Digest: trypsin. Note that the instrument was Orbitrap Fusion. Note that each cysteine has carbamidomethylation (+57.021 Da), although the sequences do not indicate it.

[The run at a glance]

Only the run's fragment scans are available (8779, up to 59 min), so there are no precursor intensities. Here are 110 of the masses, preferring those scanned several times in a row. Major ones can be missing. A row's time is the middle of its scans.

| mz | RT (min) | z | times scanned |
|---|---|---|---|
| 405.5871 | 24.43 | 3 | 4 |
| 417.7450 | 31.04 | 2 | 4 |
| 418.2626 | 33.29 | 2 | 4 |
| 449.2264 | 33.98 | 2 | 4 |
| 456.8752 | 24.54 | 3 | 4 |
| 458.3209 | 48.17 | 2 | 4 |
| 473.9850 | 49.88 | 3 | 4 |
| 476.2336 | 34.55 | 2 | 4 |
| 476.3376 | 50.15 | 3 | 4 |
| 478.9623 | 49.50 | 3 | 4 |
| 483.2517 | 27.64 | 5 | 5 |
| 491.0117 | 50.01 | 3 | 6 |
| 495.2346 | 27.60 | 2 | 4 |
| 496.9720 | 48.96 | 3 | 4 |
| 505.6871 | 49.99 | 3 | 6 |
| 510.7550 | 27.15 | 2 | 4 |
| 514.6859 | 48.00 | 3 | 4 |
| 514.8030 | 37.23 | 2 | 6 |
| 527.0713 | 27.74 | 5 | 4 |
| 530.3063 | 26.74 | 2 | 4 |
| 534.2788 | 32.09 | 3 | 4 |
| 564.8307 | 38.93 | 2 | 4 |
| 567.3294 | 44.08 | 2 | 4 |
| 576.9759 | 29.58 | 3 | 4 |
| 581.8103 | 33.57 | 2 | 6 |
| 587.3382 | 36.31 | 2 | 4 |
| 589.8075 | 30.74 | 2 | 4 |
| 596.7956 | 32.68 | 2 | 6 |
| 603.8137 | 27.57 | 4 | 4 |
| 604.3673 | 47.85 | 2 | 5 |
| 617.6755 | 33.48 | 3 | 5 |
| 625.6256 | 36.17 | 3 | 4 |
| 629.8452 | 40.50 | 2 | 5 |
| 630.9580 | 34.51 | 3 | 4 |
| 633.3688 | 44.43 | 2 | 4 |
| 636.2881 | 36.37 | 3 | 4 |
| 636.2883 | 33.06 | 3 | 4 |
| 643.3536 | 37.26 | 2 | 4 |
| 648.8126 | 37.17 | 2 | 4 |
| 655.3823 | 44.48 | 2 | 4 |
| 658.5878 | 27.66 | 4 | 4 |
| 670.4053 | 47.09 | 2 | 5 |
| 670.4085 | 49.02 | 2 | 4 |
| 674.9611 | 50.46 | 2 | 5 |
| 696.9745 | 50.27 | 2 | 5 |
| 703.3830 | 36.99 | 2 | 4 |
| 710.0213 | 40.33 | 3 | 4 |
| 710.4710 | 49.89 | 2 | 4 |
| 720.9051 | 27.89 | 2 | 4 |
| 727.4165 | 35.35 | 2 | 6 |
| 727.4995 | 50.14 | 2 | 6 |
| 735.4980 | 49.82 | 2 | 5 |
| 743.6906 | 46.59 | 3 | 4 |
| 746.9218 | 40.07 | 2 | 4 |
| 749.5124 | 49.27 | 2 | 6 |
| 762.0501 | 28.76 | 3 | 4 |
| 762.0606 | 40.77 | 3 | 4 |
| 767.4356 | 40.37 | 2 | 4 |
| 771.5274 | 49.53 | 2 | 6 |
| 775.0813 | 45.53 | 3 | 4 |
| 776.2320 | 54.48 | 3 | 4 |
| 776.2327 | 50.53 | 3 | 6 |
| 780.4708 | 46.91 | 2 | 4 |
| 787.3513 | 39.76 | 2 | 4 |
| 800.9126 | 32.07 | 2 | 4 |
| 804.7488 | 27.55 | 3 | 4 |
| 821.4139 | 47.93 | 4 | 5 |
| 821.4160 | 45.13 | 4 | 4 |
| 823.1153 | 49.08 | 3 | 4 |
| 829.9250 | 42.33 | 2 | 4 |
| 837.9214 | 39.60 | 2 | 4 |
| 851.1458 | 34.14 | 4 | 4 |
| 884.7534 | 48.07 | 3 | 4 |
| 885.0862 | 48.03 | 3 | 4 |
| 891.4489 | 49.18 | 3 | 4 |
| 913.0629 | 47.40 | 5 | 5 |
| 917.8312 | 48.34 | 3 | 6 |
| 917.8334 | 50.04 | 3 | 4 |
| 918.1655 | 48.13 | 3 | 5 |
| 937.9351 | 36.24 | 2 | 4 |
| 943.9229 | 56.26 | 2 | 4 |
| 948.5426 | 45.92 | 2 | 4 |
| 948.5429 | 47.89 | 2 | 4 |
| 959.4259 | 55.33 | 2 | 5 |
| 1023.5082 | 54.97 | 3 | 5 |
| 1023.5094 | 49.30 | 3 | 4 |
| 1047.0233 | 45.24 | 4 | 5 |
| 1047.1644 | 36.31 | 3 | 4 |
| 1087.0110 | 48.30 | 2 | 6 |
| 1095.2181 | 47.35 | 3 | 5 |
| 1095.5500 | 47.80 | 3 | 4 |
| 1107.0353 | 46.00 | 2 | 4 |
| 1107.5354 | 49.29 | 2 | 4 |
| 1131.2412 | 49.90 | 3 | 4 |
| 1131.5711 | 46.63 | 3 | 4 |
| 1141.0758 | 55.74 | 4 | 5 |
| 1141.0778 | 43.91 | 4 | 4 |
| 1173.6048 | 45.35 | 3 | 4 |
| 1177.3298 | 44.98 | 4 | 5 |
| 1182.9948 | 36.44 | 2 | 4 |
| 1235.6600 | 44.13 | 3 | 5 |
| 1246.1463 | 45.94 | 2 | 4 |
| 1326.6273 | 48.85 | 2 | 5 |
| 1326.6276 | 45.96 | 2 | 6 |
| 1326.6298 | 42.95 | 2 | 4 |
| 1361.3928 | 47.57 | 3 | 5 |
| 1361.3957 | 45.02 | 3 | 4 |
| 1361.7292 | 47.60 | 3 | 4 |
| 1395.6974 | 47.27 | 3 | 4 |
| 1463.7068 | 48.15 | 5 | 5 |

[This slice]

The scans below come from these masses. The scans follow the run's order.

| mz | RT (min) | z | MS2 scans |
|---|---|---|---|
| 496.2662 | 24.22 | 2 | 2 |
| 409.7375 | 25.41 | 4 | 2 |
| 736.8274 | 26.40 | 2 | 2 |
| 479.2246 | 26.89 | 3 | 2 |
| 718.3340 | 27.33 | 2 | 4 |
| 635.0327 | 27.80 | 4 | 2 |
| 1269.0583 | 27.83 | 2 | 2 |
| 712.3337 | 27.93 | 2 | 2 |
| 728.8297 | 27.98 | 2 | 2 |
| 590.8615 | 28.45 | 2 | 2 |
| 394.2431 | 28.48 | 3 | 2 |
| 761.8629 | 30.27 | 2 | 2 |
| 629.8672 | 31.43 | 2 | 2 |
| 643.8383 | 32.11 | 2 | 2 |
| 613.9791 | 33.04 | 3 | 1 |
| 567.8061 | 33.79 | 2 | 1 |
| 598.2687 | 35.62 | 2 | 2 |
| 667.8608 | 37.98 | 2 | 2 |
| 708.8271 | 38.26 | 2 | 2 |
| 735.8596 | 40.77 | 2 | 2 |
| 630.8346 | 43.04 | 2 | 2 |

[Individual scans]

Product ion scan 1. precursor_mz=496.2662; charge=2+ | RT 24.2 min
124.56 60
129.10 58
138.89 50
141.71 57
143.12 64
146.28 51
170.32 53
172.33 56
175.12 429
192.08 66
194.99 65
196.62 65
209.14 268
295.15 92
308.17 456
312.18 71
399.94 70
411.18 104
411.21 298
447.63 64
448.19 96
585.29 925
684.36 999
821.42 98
Best match: VAHVCLHR
Confidence: 99%
Marked peaks:
a2: 143.12
y1: 175.12
y2-NH3: 295.15
b3: 308.17
y2: 312.18
internal CLH: 411.18
y6++: 411.21
y4: 585.29
y5: 684.36
y6: 821.42

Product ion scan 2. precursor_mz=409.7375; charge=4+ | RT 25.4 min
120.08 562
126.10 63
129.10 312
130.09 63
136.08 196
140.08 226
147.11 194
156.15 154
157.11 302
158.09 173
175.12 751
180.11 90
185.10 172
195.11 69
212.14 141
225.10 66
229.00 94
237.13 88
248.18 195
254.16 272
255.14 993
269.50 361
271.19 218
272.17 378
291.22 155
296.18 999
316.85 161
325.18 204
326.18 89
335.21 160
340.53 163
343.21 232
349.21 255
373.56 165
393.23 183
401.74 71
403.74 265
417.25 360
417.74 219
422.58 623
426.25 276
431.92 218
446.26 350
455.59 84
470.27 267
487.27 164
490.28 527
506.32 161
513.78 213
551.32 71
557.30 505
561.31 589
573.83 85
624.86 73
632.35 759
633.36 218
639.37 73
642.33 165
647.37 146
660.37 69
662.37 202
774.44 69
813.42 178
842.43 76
Best match: RRPLSSHR(+14.02)AAFAPR
Confidence: 90%
Marked peaks:
Imm-F: 120.08
b2++: 157.11
y1-NH3: 158.09
y1: 175.12
internal SH: 225.10
y2-H2O: 254.16
y2-NH3: 255.14
y2: 272.17
b2-NH3: 296.18
y3-NH3: 326.18
y3: 343.21
b6++: 349.21
y7-NH3++: 393.23
y7++: 401.74
b7++: 417.74
b11+++: 431.92
b12+++: 455.59
y8++: 470.27
y4: 490.28
b4-NH3: 506.32
y9++: 513.78
y10++: 557.30
y5: 561.31
b10++: 573.83
y6: 632.35
b11++: 647.37
y12++: 662.37

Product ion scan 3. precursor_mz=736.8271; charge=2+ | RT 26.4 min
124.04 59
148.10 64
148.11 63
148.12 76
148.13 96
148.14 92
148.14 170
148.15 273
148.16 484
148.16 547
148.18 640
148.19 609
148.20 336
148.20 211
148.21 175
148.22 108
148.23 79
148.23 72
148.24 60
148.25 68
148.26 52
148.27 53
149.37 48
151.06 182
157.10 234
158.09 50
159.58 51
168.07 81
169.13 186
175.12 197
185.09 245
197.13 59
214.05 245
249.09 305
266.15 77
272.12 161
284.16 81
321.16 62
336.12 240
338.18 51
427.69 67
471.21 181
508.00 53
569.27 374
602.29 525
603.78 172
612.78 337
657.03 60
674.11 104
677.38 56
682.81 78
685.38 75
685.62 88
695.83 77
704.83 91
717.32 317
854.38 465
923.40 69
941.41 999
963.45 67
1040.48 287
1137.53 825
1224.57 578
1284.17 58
Best match: TM(+15.99)SPVSHDTYYR
Confidence: 99%
Marked peaks:
y1-NH3: 158.09
internal PV-CO: 169.13
y1: 175.12
b2-CH4SO: 185.09
internal PV: 197.13
b2: 249.09
internal SPV-H2O: 266.15
b3-CH4SO: 272.12
internal SPV: 284.16
y2-NH3: 321.16
b3: 336.12
y2: 338.18
y6++: 427.69
y7++: 471.21
y9++: 569.27
y4: 602.29
y10-H2O++: 603.78
y10++: 612.78
p-CH4SO++: 704.83
y5: 717.32
y6: 854.38
y7-H2O: 923.40
y7: 941.41
y8: 1040.48
y9: 1137.53
y10: 1224.57

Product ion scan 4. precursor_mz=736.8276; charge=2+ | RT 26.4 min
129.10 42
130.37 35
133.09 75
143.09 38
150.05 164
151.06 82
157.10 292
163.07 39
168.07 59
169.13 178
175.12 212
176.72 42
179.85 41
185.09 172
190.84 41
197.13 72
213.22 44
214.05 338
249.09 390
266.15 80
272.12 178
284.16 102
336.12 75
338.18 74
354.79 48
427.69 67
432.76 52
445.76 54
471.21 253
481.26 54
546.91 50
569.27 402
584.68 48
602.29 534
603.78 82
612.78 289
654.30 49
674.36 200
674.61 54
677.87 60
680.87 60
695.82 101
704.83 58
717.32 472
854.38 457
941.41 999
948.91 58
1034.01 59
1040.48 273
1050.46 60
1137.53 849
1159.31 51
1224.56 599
Same precursor as scan 3 and at about the same time. Shared peaks include scan 3's y6++, y7, y7++, y8, y9, y9++, y10 and y10++.
Best match: TM(+15.99)SPVSHDTYYR
Confidence: 99%
Marked peaks:
internal PV-CO: 169.13
y1: 175.12
b2-CH4SO: 185.09
internal PV: 197.13
b2: 249.09
internal SPV-H2O: 266.15
b3-CH4SO: 272.12
internal SPV: 284.16
b3: 336.12
y2: 338.18
y6++: 427.69
y7++: 471.21
y9++: 569.27
y4: 602.29
y10-H2O++: 603.78
y10++: 612.78
p-CH4SO++: 704.83
y5: 717.32
y6: 854.38
y7: 941.41
y8: 1040.48
y9: 1137.53
y10: 1224.56

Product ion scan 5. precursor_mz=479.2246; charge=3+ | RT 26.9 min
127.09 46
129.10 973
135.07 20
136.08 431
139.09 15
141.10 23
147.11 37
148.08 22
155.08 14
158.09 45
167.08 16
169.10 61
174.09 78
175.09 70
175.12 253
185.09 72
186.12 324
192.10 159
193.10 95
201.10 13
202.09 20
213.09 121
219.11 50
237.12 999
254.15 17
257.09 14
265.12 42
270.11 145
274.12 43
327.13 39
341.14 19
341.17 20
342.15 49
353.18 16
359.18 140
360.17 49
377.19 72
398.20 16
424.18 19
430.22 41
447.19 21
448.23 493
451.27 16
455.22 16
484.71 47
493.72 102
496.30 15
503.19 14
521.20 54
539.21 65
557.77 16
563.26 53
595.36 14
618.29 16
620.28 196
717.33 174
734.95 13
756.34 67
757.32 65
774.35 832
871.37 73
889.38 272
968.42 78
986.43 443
Best match: TYGKPDGPGDAW(+15.99)R
Confidence: 90%
Marked peaks:
internal GP-CO: 127.09
Imm-Y: 136.08
internal GP: 155.08
y1-NH3: 158.09
y1: 175.12
internal PD-CO: 185.09
internal GK: 186.12
internal PD: 213.09
a2: 237.12
b2: 265.12
internal PDG: 270.11
internal AW(+15.99): 274.12
internal DGPG: 327.13
internal PGDA: 341.14
y2-H2O: 359.18
y2: 377.19
internal GKPD: 398.20
internal PDGPG: 424.18
y3-H2O: 430.22
y3: 448.23
y9-H2O++: 484.71
y9++: 493.72
internal PDGPGD: 539.21
y10++: 557.77
y4: 563.26
y5: 620.28
y6: 717.33
y7-H2O: 756.34
y7-NH3: 757.32
y7: 774.35
y8-H2O: 871.37
y8: 889.38
y9-H2O: 968.42
y9: 986.43

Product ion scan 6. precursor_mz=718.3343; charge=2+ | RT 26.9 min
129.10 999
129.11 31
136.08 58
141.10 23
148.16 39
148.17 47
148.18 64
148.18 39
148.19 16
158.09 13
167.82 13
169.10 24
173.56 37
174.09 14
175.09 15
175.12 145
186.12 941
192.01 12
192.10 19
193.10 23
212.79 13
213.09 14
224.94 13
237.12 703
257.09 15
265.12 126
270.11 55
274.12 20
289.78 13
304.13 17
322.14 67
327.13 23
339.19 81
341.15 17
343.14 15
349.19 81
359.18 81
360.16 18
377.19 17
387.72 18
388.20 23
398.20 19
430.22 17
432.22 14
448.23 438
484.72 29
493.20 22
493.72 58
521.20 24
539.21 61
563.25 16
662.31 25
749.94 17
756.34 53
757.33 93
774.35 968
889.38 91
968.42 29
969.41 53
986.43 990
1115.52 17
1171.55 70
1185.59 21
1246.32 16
Same neutral mass as scan 5, in a different charge state and at about the same time. Recurring here: that scan's y1, y2, y3, y4, y7, y8, y9 and y9++.
Best match: TYGKPDGPGDAW(+15.99)R
Confidence: 90%
Marked peaks:
Imm-Y: 136.08
y1-NH3: 158.09
y1: 175.12
internal GK: 186.12
internal PD: 213.09
a2: 237.12
b2: 265.12
internal PDG: 270.11
internal AW(+15.99): 274.12
b3-H2O: 304.13
b3: 322.14
internal DGPG: 327.13
internal PGDA: 341.15
internal YGK: 349.19
y2-H2O: 359.18
y2-NH3: 360.16
y2: 377.19
y3-H2O: 430.22
b4-H2O: 432.22
y3: 448.23
y9-H2O++: 484.72
y9++: 493.72
internal PDGPGD: 539.21
y4: 563.25
b6: 662.31
y7-H2O: 756.34
y7-NH3: 757.33
y7: 774.35
y8: 889.38
y9-H2O: 968.42
y9-NH3: 969.41
y9: 986.43
y11: 1171.55

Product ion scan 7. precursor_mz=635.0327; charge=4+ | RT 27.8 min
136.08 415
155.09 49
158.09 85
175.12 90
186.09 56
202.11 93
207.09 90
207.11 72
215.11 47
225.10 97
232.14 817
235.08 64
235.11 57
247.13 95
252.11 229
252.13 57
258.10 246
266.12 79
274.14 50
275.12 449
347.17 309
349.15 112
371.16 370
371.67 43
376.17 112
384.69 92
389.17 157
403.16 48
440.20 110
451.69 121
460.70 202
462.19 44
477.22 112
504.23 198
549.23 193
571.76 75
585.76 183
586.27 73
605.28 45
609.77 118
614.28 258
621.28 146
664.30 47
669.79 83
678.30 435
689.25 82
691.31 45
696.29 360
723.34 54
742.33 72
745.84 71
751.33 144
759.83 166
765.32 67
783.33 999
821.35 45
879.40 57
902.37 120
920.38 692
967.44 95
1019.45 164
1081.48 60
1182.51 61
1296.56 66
Best match: HHNPQHQQYANYVHSFSDDGR
Confidence: 99%
Marked peaks:
Imm-Y: 136.08
y1-NH3: 158.09
y1: 175.12
internal AN: 186.09
internal HS-H2O: 207.09
internal YA-CO: 207.11
y2-NH3: 215.11
internal HS: 225.10
y2: 232.14
internal YA: 235.11
a2: 247.13
internal HN: 252.11
internal QH: 266.12
b2: 275.12
y3: 347.17
internal YAN: 349.15
b3-H2O: 371.16
b6++: 376.17
b3: 389.17
b7++: 440.20
y8-H2O++: 451.69
y8++: 460.70
y4: 462.19
internal HNPQ: 477.22
b8++: 504.23
y5: 549.23
b9++: 585.76
b5: 614.28
b10++: 621.28
b11-NH3++: 669.79
b11++: 678.30
y6: 696.29
a6: 723.34
b6: 751.33
b12++: 759.83
y7-H2O: 765.32
y7: 783.33
y14-NH3++: 821.35
b7: 879.40
y8-H2O: 902.37
y8: 920.38
y9: 1019.45
y10: 1182.51
y11: 1296.56

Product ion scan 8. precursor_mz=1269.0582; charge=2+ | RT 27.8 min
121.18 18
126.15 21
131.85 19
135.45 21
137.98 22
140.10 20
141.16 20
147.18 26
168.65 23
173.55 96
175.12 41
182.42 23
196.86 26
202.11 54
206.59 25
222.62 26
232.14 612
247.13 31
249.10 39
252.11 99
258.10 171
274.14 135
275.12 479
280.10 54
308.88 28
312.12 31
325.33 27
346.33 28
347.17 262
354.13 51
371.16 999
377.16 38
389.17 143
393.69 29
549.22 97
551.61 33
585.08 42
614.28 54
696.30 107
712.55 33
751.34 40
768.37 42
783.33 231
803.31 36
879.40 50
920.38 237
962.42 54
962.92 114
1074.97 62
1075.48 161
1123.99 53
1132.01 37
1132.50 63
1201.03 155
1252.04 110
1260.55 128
The same neutral mass as scan 7, in a different charge state and at about the same time. The peaks in common include scan 7's b7, y1, y2, y3, y5, y6, y7 and y8.
Best match: HHNPQHQQYANYVHSFSDDGR
Confidence: 99%
Marked peaks:
y1: 175.12
y2: 232.14
a2: 247.13
internal HN: 252.11
b2: 275.12
y3: 347.17
b3-H2O: 371.16
b3: 389.17
y5: 549.22
b5: 614.28
y6: 696.30
b6: 751.34
y7: 783.33
b7: 879.40
y8: 920.38
y16++: 962.42
y16++ M+1: 962.92
y18++: 1074.97
y19++: 1132.01
y19++ M+1: 1132.50
p-NH3++: 1260.55

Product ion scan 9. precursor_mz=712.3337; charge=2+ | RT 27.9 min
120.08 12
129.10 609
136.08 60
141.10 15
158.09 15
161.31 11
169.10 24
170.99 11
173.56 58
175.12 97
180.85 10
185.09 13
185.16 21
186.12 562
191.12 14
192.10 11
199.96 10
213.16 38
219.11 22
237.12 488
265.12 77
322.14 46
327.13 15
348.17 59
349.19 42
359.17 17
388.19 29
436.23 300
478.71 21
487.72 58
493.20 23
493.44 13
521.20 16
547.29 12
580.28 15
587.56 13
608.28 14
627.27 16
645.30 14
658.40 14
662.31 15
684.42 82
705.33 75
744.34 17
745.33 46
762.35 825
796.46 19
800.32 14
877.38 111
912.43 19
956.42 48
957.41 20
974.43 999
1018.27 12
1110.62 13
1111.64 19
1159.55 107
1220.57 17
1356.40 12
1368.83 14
Against scan 5, the neutral mass is about 12.00 Da lighter. Shared peaks include scan 5's b2 and y1. Moved by the same mass: scan 5's y3 to 436.23, y5 to 608.28, y6 to 705.33, y7 to 762.35, y8 to 877.38.
Best match: TYGKPDGPGDAW(+3.99)R
Confidence: 90%
Marked peaks:
Imm-Y: 136.08
y1-NH3: 158.09
y1: 175.12
internal GK: 186.12
a2: 237.12
b2: 265.12
b3: 322.14
internal DGPG: 327.13
y2-NH3: 348.17
internal YGK: 349.19
y3: 436.23
y9-H2O++: 478.71
y9++: 487.72
b5: 547.29
y11++: 580.28
y5: 608.28
b6: 662.31
y6: 705.33
y7-H2O: 744.34
y7-NH3: 745.33
y7: 762.35
y8: 877.38
y9-H2O: 956.42
y9-NH3: 957.41
y9: 974.43
y11: 1159.55

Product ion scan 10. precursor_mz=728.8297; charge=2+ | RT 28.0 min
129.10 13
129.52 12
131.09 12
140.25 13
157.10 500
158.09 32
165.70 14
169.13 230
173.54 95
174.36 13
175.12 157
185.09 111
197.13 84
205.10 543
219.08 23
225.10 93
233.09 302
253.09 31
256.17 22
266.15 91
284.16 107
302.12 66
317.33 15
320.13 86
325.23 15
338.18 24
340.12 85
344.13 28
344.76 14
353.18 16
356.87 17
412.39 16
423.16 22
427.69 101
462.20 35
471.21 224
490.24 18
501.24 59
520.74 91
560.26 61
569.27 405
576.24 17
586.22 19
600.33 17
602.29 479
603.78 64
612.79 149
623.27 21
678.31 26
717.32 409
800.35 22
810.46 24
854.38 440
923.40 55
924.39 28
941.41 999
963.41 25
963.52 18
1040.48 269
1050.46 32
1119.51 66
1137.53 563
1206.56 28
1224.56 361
Against scan 3, this peptide measures about 15.99 Da lighter. The peaks in common include scan 3's y6++, y7, y7++, y8, y9, y9++, y10 and y10++. Shifted by that mass: that scan's b2 to 233.09, b3 to 320.13.
Best match: TMSPVSHDTYYR
Confidence: 99%
Marked peaks:
internal SP-CO: 157.10
y1-NH3: 158.09
internal PV-CO: 169.13
y1: 175.12
internal SP: 185.09
internal PV: 197.13
a2: 205.10
internal MS: 219.08
internal SH: 225.10
b2: 233.09
internal HD: 253.09
internal SPV-H2O: 266.15
internal SPV: 284.16
b3-H2O: 302.12
b3: 320.13
y2: 338.18
internal SHD: 340.12
y6++: 427.69
y7-H2O++: 462.20
y7++: 471.21
y3: 501.24
y8++: 520.74
y9-H2O++: 560.26
y9++: 569.27
y4: 602.29
y10-H2O++: 603.78
y10++: 612.79
y11++: 678.31
y5: 717.32
y6: 854.38
y7-H2O: 923.40
y7-NH3: 924.39
y7: 941.41
y8: 1040.48
y9-H2O: 1119.51
y9: 1137.53
y10-H2O: 1206.56
y10: 1224.56

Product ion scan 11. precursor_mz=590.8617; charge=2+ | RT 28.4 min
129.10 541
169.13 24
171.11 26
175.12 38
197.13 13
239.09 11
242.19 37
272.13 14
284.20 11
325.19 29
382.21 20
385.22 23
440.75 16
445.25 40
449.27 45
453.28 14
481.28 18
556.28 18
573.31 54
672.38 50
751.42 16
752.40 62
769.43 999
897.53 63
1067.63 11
Best match: LGLKPVQGVNR
Confidence: 99%
Marked peaks:
internal PV-CO: 169.13
b2: 171.11
y1: 175.12
internal PV: 197.13
internal LK: 242.19
y2-NH3: 272.13
b3: 284.20
internal PVQ: 325.19
internal PVQG: 382.21
y7++: 385.22
y8-NH3++: 440.75
y4: 445.25
y8++: 449.27
internal KPVQ: 453.28
internal PVQGV: 481.28
y5-NH3: 556.28
y5: 573.31
y6: 672.38
y7-NH3: 752.40
y7: 769.43
y8: 897.53
y10: 1067.63

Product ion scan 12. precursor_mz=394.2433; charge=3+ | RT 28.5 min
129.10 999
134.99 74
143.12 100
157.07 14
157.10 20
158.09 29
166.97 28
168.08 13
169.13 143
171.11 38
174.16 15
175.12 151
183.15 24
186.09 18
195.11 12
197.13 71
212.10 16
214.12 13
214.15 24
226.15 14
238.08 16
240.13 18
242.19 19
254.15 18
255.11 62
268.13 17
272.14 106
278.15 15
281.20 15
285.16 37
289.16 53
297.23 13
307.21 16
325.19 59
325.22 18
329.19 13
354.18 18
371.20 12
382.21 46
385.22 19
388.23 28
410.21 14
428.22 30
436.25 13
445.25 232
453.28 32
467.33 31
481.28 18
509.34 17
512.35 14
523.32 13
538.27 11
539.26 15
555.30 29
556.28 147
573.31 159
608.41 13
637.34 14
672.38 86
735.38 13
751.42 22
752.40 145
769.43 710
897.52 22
Same neutral mass as scan 11, in a different charge state and at about the same time. The peaks in common include that scan's b2, y1, y4, y5, y6, y7, y7++ and y8.
Best match: LGLKPVQGVNR
Confidence: 99%
Marked peaks:
internal GV-CO: 129.10
a2: 143.12
internal GV: 157.10
y1-NH3: 158.09
internal PV-CO: 169.13
b2: 171.11
y1: 175.12
internal QG: 186.09
internal PV: 197.13
internal VN: 214.12
internal KP: 226.15
internal LK: 242.19
y2-NH3: 272.14
internal VQG: 285.16
y2: 289.16
internal PVQ: 325.19
internal KPV: 325.22
y3-NH3: 371.20
internal PVQG: 382.21
y7++: 385.22
y3: 388.23
y4-NH3: 428.22
y4: 445.25
internal KPVQ: 453.28
internal PVQGV: 481.28
b5: 509.34
y5-NH3: 556.28
y5: 573.31
b6: 608.41
y6: 672.38
y7-NH3: 752.40
y7: 769.43
y8: 897.52

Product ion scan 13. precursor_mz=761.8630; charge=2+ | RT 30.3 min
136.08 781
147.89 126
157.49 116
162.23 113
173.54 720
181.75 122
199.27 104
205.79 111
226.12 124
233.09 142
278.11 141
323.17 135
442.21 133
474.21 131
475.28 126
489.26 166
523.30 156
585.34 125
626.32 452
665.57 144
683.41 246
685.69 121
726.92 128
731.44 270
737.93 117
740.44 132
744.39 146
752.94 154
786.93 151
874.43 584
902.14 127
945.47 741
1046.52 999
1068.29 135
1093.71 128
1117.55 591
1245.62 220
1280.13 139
Best match: YNQATATFHQWR
Confidence: 99%
Marked peaks:
Imm-Y: 136.08
b2: 278.11
y3: 489.26
y4: 626.32
y6: 874.43
y7: 945.47
y8: 1046.52
y9: 1117.55
y10: 1245.62

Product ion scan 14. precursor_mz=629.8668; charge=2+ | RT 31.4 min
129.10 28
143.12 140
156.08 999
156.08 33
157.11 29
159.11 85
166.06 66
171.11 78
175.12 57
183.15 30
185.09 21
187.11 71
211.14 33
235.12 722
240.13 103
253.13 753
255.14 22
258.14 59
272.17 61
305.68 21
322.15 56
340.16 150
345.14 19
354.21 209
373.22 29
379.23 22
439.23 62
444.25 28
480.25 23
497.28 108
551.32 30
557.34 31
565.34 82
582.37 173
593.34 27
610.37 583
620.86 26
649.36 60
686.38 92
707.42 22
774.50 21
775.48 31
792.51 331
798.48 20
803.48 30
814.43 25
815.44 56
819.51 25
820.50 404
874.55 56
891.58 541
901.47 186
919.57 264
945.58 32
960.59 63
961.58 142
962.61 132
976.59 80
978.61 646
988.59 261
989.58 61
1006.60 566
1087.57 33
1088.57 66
Best match: RPTAAIPIVSPH
Confidence: 99%
Marked peaks:
y1: 156.08
internal VS-CO: 159.11
internal IP-CO: 183.15
internal SP: 185.09
internal VS: 187.11
internal IP: 211.14
y2-H2O: 235.12
y2: 253.13
b6++: 305.68
y3-H2O: 322.15
y3: 340.16
b7++: 354.21
y4: 439.23
b5-NH3: 480.25
b5: 497.28
internal PTAAIP: 551.32
a6: 582.37
b6-NH3: 593.34
b6: 610.37
p-H2O++: 620.86
y6: 649.36
b7: 707.42
a8: 792.51
b8-NH3: 803.48
b8: 820.50
a9: 891.58
b9: 919.57
a10: 978.61
b10-H2O: 988.59
b10-NH3: 989.58
b10: 1006.60

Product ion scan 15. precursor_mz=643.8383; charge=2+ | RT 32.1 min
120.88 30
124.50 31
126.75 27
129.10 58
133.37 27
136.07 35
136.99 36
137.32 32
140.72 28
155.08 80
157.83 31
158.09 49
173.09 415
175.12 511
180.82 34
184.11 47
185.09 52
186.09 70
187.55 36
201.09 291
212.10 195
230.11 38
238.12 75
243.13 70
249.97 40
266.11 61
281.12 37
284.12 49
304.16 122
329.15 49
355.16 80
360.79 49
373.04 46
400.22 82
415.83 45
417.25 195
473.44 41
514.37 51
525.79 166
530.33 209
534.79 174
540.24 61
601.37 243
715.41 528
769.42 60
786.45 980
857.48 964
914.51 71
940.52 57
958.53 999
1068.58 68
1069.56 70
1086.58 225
Best match: AEQTAANALLER
Confidence: 99%
Marked peaks:
y1-NH3: 158.09
a2: 173.09
y1: 175.12
internal AN: 186.09
b2: 201.09
internal QT-H2O: 212.10
internal QT: 230.11
internal LE: 243.13
y2: 304.16
b3: 329.15
y3-NH3: 400.22
y3: 417.25
y4: 530.33
y10-H2O++: 534.79
y5: 601.37
y6: 715.41
y7-NH3: 769.42
y7: 786.45
y8: 857.48
y9-H2O: 940.52
y9: 958.53
y10-H2O: 1068.58
y10-NH3: 1069.56
y10: 1086.58

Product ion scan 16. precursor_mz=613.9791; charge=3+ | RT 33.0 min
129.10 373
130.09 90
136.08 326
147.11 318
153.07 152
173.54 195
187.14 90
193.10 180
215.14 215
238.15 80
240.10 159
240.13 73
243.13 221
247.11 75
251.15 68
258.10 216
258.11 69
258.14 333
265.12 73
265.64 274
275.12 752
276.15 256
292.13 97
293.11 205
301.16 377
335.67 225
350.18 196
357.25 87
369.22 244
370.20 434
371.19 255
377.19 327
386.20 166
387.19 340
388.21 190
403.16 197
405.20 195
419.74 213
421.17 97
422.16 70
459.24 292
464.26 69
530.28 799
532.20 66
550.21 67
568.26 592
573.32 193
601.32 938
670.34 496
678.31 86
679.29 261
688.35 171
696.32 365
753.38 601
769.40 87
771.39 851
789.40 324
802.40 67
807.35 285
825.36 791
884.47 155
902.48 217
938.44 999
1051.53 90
Best match: HHLAAASTILEQYEEK
Confidence: 99%
Marked peaks:
y1-H2O: 129.10
y1-NH3: 130.09
Imm-Y: 136.08
y1: 147.11
internal TI-CO: 187.14
internal TI: 215.14
internal EQ-H2O: 240.10
internal LE: 243.13
internal HL: 251.15
internal EQ: 258.11
y2-H2O: 258.14
internal YE-CO: 265.12
b5++: 265.64
b2: 275.12
y2: 276.15
internal QY: 292.13
internal YE: 293.11
b6++: 301.16
b7-H2O++: 335.67
b3-H2O: 370.20
internal LEQ: 371.19
b8-H2O++: 386.20
y3-H2O: 387.19
b3: 388.21
internal EQY-H2O: 403.16
y3: 405.20
internal EQY: 421.17
internal YEE: 422.16
b4: 459.24
b5: 530.28
internal EQYE: 550.21
y4: 568.26
a6: 573.32
b6: 601.32
b7-H2O: 670.34
y5-H2O: 678.31
y5-NH3: 679.29
b7: 688.35
y5: 696.32
b8-H2O: 771.39
b8: 789.40
y6-H2O: 807.35
y6: 825.36
b9-H2O: 884.47
b9: 902.48
y7: 938.44
y8: 1051.53

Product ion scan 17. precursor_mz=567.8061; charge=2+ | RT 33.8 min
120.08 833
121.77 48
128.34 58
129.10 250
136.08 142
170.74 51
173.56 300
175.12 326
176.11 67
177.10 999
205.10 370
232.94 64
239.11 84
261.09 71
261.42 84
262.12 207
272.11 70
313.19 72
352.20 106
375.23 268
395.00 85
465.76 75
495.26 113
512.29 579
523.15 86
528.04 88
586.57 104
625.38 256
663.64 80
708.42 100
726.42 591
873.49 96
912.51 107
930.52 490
Best match: GFGFTIHTVR
Confidence: 99%
Marked peaks:
Imm-F: 120.08
y1: 175.12
a2: 177.10
b2: 205.10
internal HT: 239.11
b3: 262.12
y5++: 313.19
internal TIH: 352.20
y3: 375.23
y8++: 465.76
y4-NH3: 495.26
y4: 512.29
y5: 625.38
y6-H2O: 708.42
y6: 726.42
y7: 873.49
y8-H2O: 912.51
y8: 930.52

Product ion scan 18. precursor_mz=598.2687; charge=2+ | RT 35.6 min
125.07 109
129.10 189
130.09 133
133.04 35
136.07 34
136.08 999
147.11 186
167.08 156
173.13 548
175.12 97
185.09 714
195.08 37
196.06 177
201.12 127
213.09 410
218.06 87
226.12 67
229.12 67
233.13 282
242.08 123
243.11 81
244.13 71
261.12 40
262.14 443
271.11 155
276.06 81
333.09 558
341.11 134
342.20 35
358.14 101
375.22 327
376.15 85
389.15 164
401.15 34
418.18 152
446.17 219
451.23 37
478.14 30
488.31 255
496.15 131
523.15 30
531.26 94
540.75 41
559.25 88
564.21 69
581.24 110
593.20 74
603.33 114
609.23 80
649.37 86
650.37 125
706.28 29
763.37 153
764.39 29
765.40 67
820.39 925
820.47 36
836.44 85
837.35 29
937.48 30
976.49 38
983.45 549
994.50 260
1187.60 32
Best match: DPYGCDLLDK
Confidence: 99%
Marked peaks:
y1-H2O: 129.10
y1-NH3: 130.09
Imm-C(cam): 133.04
Imm-Y: 136.08
y1: 147.11
a2: 185.09
b2-H2O: 195.08
internal DL-CO: 201.12
b2: 213.09
internal GC: 218.06
internal DL: 229.12
internal PY-CO: 233.13
y2-H2O: 244.13
internal PY: 261.12
y2: 262.14
internal CD: 276.06
internal GCD: 333.09
internal DLL: 342.20
b3-H2O: 358.14
y3: 375.22
b3: 376.15
internal CDL: 389.15
internal GCDL: 446.17
y4: 488.31
internal YGCD: 496.15
y9++: 540.75
b5: 593.20
y5: 603.33
internal PYGCDL: 706.28
y6: 763.37
y7: 820.39
y8: 983.45

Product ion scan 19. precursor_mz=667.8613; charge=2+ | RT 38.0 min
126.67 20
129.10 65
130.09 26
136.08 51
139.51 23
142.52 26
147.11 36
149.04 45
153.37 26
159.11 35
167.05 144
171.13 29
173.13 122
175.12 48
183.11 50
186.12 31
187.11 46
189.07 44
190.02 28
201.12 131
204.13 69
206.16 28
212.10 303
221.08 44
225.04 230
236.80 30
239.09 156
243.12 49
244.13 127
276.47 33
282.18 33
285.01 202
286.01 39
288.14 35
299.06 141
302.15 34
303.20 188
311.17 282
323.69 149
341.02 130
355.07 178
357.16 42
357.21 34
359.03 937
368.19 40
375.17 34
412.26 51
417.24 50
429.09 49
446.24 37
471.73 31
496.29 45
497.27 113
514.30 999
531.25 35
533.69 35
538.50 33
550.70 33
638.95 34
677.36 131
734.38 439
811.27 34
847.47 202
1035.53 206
Best match: LSVGMIGYPNVGK
Confidence: 99%
Marked peaks:
y1-H2O: 129.10
y1-NH3: 130.09
Imm-Y: 136.08
y1: 147.11
a2: 173.13
b2-H2O: 183.11
y2-H2O: 186.12
y2-NH3: 187.11
internal GM: 189.07
b2: 201.12
y2: 204.13
internal PN: 212.10
internal SVG: 244.13
b3-H2O: 282.18
internal VGM: 288.14
internal GMI: 302.15
y3: 303.20
internal PNV: 311.17
b4: 357.21
internal PNVG: 368.19
internal YPN: 375.17
y4: 417.24
y5-NH3: 497.27
y5: 514.30
y6: 677.36
y7: 734.38
y8: 847.47
y10: 1035.53

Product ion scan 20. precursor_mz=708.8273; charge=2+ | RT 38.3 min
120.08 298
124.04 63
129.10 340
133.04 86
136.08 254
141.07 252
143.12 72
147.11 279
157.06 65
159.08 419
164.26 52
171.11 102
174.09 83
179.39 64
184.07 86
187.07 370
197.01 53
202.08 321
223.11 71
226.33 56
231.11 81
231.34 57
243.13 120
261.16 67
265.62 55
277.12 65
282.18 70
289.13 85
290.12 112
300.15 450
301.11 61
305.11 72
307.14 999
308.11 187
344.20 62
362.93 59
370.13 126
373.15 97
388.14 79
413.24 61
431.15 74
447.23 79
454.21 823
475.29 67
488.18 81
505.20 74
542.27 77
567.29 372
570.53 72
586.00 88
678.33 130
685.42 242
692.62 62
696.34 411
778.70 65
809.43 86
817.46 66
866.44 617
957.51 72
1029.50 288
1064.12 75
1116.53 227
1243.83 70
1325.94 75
Best match: GENSYGIEIFCK
Confidence: 99%
Marked peaks:
Imm-F: 120.08
y1-H2O: 129.10
Imm-C(cam): 133.04
Imm-Y: 136.08
internal GI-CO: 143.12
y1: 147.11
a2: 159.08
internal GI: 171.11
internal NS-CO: 174.09
internal NS-H2O: 184.07
b2: 187.07
internal NS: 202.08
internal IE: 243.13
internal IF: 261.16
y2-H2O: 289.13
y2-NH3: 290.12
internal GIE: 300.15
b3: 301.11
y2: 307.14
internal FC: 308.11
b4-H2O: 370.13
b4: 388.14
internal GIEI: 413.24
y3: 454.21
y4: 567.29
y5-H2O: 678.33
y5: 696.34
y6: 809.43
y7: 866.44
y8: 1029.50
y9: 1116.53

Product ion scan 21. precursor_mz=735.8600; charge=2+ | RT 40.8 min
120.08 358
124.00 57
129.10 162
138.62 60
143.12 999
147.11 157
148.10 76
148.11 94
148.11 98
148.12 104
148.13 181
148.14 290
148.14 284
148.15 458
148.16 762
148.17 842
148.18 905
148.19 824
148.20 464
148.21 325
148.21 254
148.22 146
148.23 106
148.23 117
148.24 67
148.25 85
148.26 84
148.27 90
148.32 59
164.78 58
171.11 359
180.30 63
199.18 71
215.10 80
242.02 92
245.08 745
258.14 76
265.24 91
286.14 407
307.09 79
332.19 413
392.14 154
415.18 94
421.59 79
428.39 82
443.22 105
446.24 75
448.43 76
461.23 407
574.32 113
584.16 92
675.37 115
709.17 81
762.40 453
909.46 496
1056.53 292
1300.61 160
Best match: AVDEFFSTLEGQK
Confidence: 99%
Marked peaks:
Imm-F: 120.08
y1-H2O: 129.10
a2: 143.12
y1: 147.11
b2: 171.11
a3: 258.14
b3: 286.14
y3: 332.19
internal DEF: 392.14
b4: 415.18
y4-H2O: 443.22
y4: 461.23
y5: 574.32
y6: 675.37
y7: 762.40
y8: 909.46
y9: 1056.53
y11: 1300.61

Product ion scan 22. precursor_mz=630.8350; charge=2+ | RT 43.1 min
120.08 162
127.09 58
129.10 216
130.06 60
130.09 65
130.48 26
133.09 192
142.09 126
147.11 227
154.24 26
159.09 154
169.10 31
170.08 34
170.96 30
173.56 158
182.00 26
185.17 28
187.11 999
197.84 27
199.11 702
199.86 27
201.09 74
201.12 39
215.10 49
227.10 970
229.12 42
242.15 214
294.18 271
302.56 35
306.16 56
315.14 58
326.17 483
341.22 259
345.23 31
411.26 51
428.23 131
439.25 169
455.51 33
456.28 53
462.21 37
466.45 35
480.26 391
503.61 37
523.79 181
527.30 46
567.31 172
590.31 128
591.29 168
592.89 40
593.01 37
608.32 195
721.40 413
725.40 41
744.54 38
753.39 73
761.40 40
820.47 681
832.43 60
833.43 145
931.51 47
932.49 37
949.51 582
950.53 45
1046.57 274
Best match: DVPEVLQWFK
Confidence: 99%
Marked peaks:
Imm-F: 120.08
y1-H2O: 129.10
y1-NH3: 130.09
y1: 147.11
Imm-W: 159.09
a2: 187.11
internal PE-CO: 199.11
internal EV-CO: 201.12
b2: 215.10
internal PE: 227.10
internal EV: 229.12
internal LQ: 242.15
y2: 294.18
internal QW: 315.14
internal VPE: 326.17
internal VLQ: 341.22
internal LQW: 428.23
internal PEVL: 439.25
internal QWF: 462.21
y3: 480.26
y8++: 523.79
internal VLQW: 527.30
internal PEVLQ: 567.31
y4-H2O: 590.31
y4-NH3: 591.29
y4: 608.32
y5: 721.40
internal PEVLQW: 753.39
y6: 820.47
y7-H2O: 931.51
y7-NH3: 932.49
y7: 949.51
y8: 1046.57

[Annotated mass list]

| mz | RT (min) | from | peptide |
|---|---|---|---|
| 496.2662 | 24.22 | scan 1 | VAHVCLHR |
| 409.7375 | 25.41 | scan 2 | RRPLSSHR(+14.02)AAFAPR |
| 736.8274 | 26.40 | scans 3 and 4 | TM(+15.99)SPVSHDTYYR |
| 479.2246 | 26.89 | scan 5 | TYGKPDGPGDAW(+15.99)R |
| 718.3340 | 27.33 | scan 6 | TYGKPDGPGDAW(+15.99)R |
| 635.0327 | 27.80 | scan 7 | HHNPQHQQYANYVHSFSDDGR |
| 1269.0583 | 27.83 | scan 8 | HHNPQHQQYANYVHSFSDDGR |
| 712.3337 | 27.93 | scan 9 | TYGKPDGPGDAW(+3.99)R |
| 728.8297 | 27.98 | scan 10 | TMSPVSHDTYYR |
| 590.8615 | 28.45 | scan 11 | LGLKPVQGVNR |
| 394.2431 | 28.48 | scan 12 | LGLKPVQGVNR |
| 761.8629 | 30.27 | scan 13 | YNQATATFHQWR |
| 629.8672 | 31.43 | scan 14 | RPTAAIPIVSPH |
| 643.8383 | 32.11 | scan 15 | AEQTAANALLER |
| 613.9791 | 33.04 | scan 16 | HHLAAASTILEQYEEK |
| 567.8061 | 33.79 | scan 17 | GFGFTIHTVR |
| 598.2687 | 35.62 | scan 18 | DPYGCDLLDK |
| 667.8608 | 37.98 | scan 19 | LSVGMIGYPNVGK |
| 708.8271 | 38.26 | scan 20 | GENSYGIEIFCK |
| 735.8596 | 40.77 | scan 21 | AVDEFFSTLEGQK |
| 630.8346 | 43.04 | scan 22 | DVPEVLQWFK |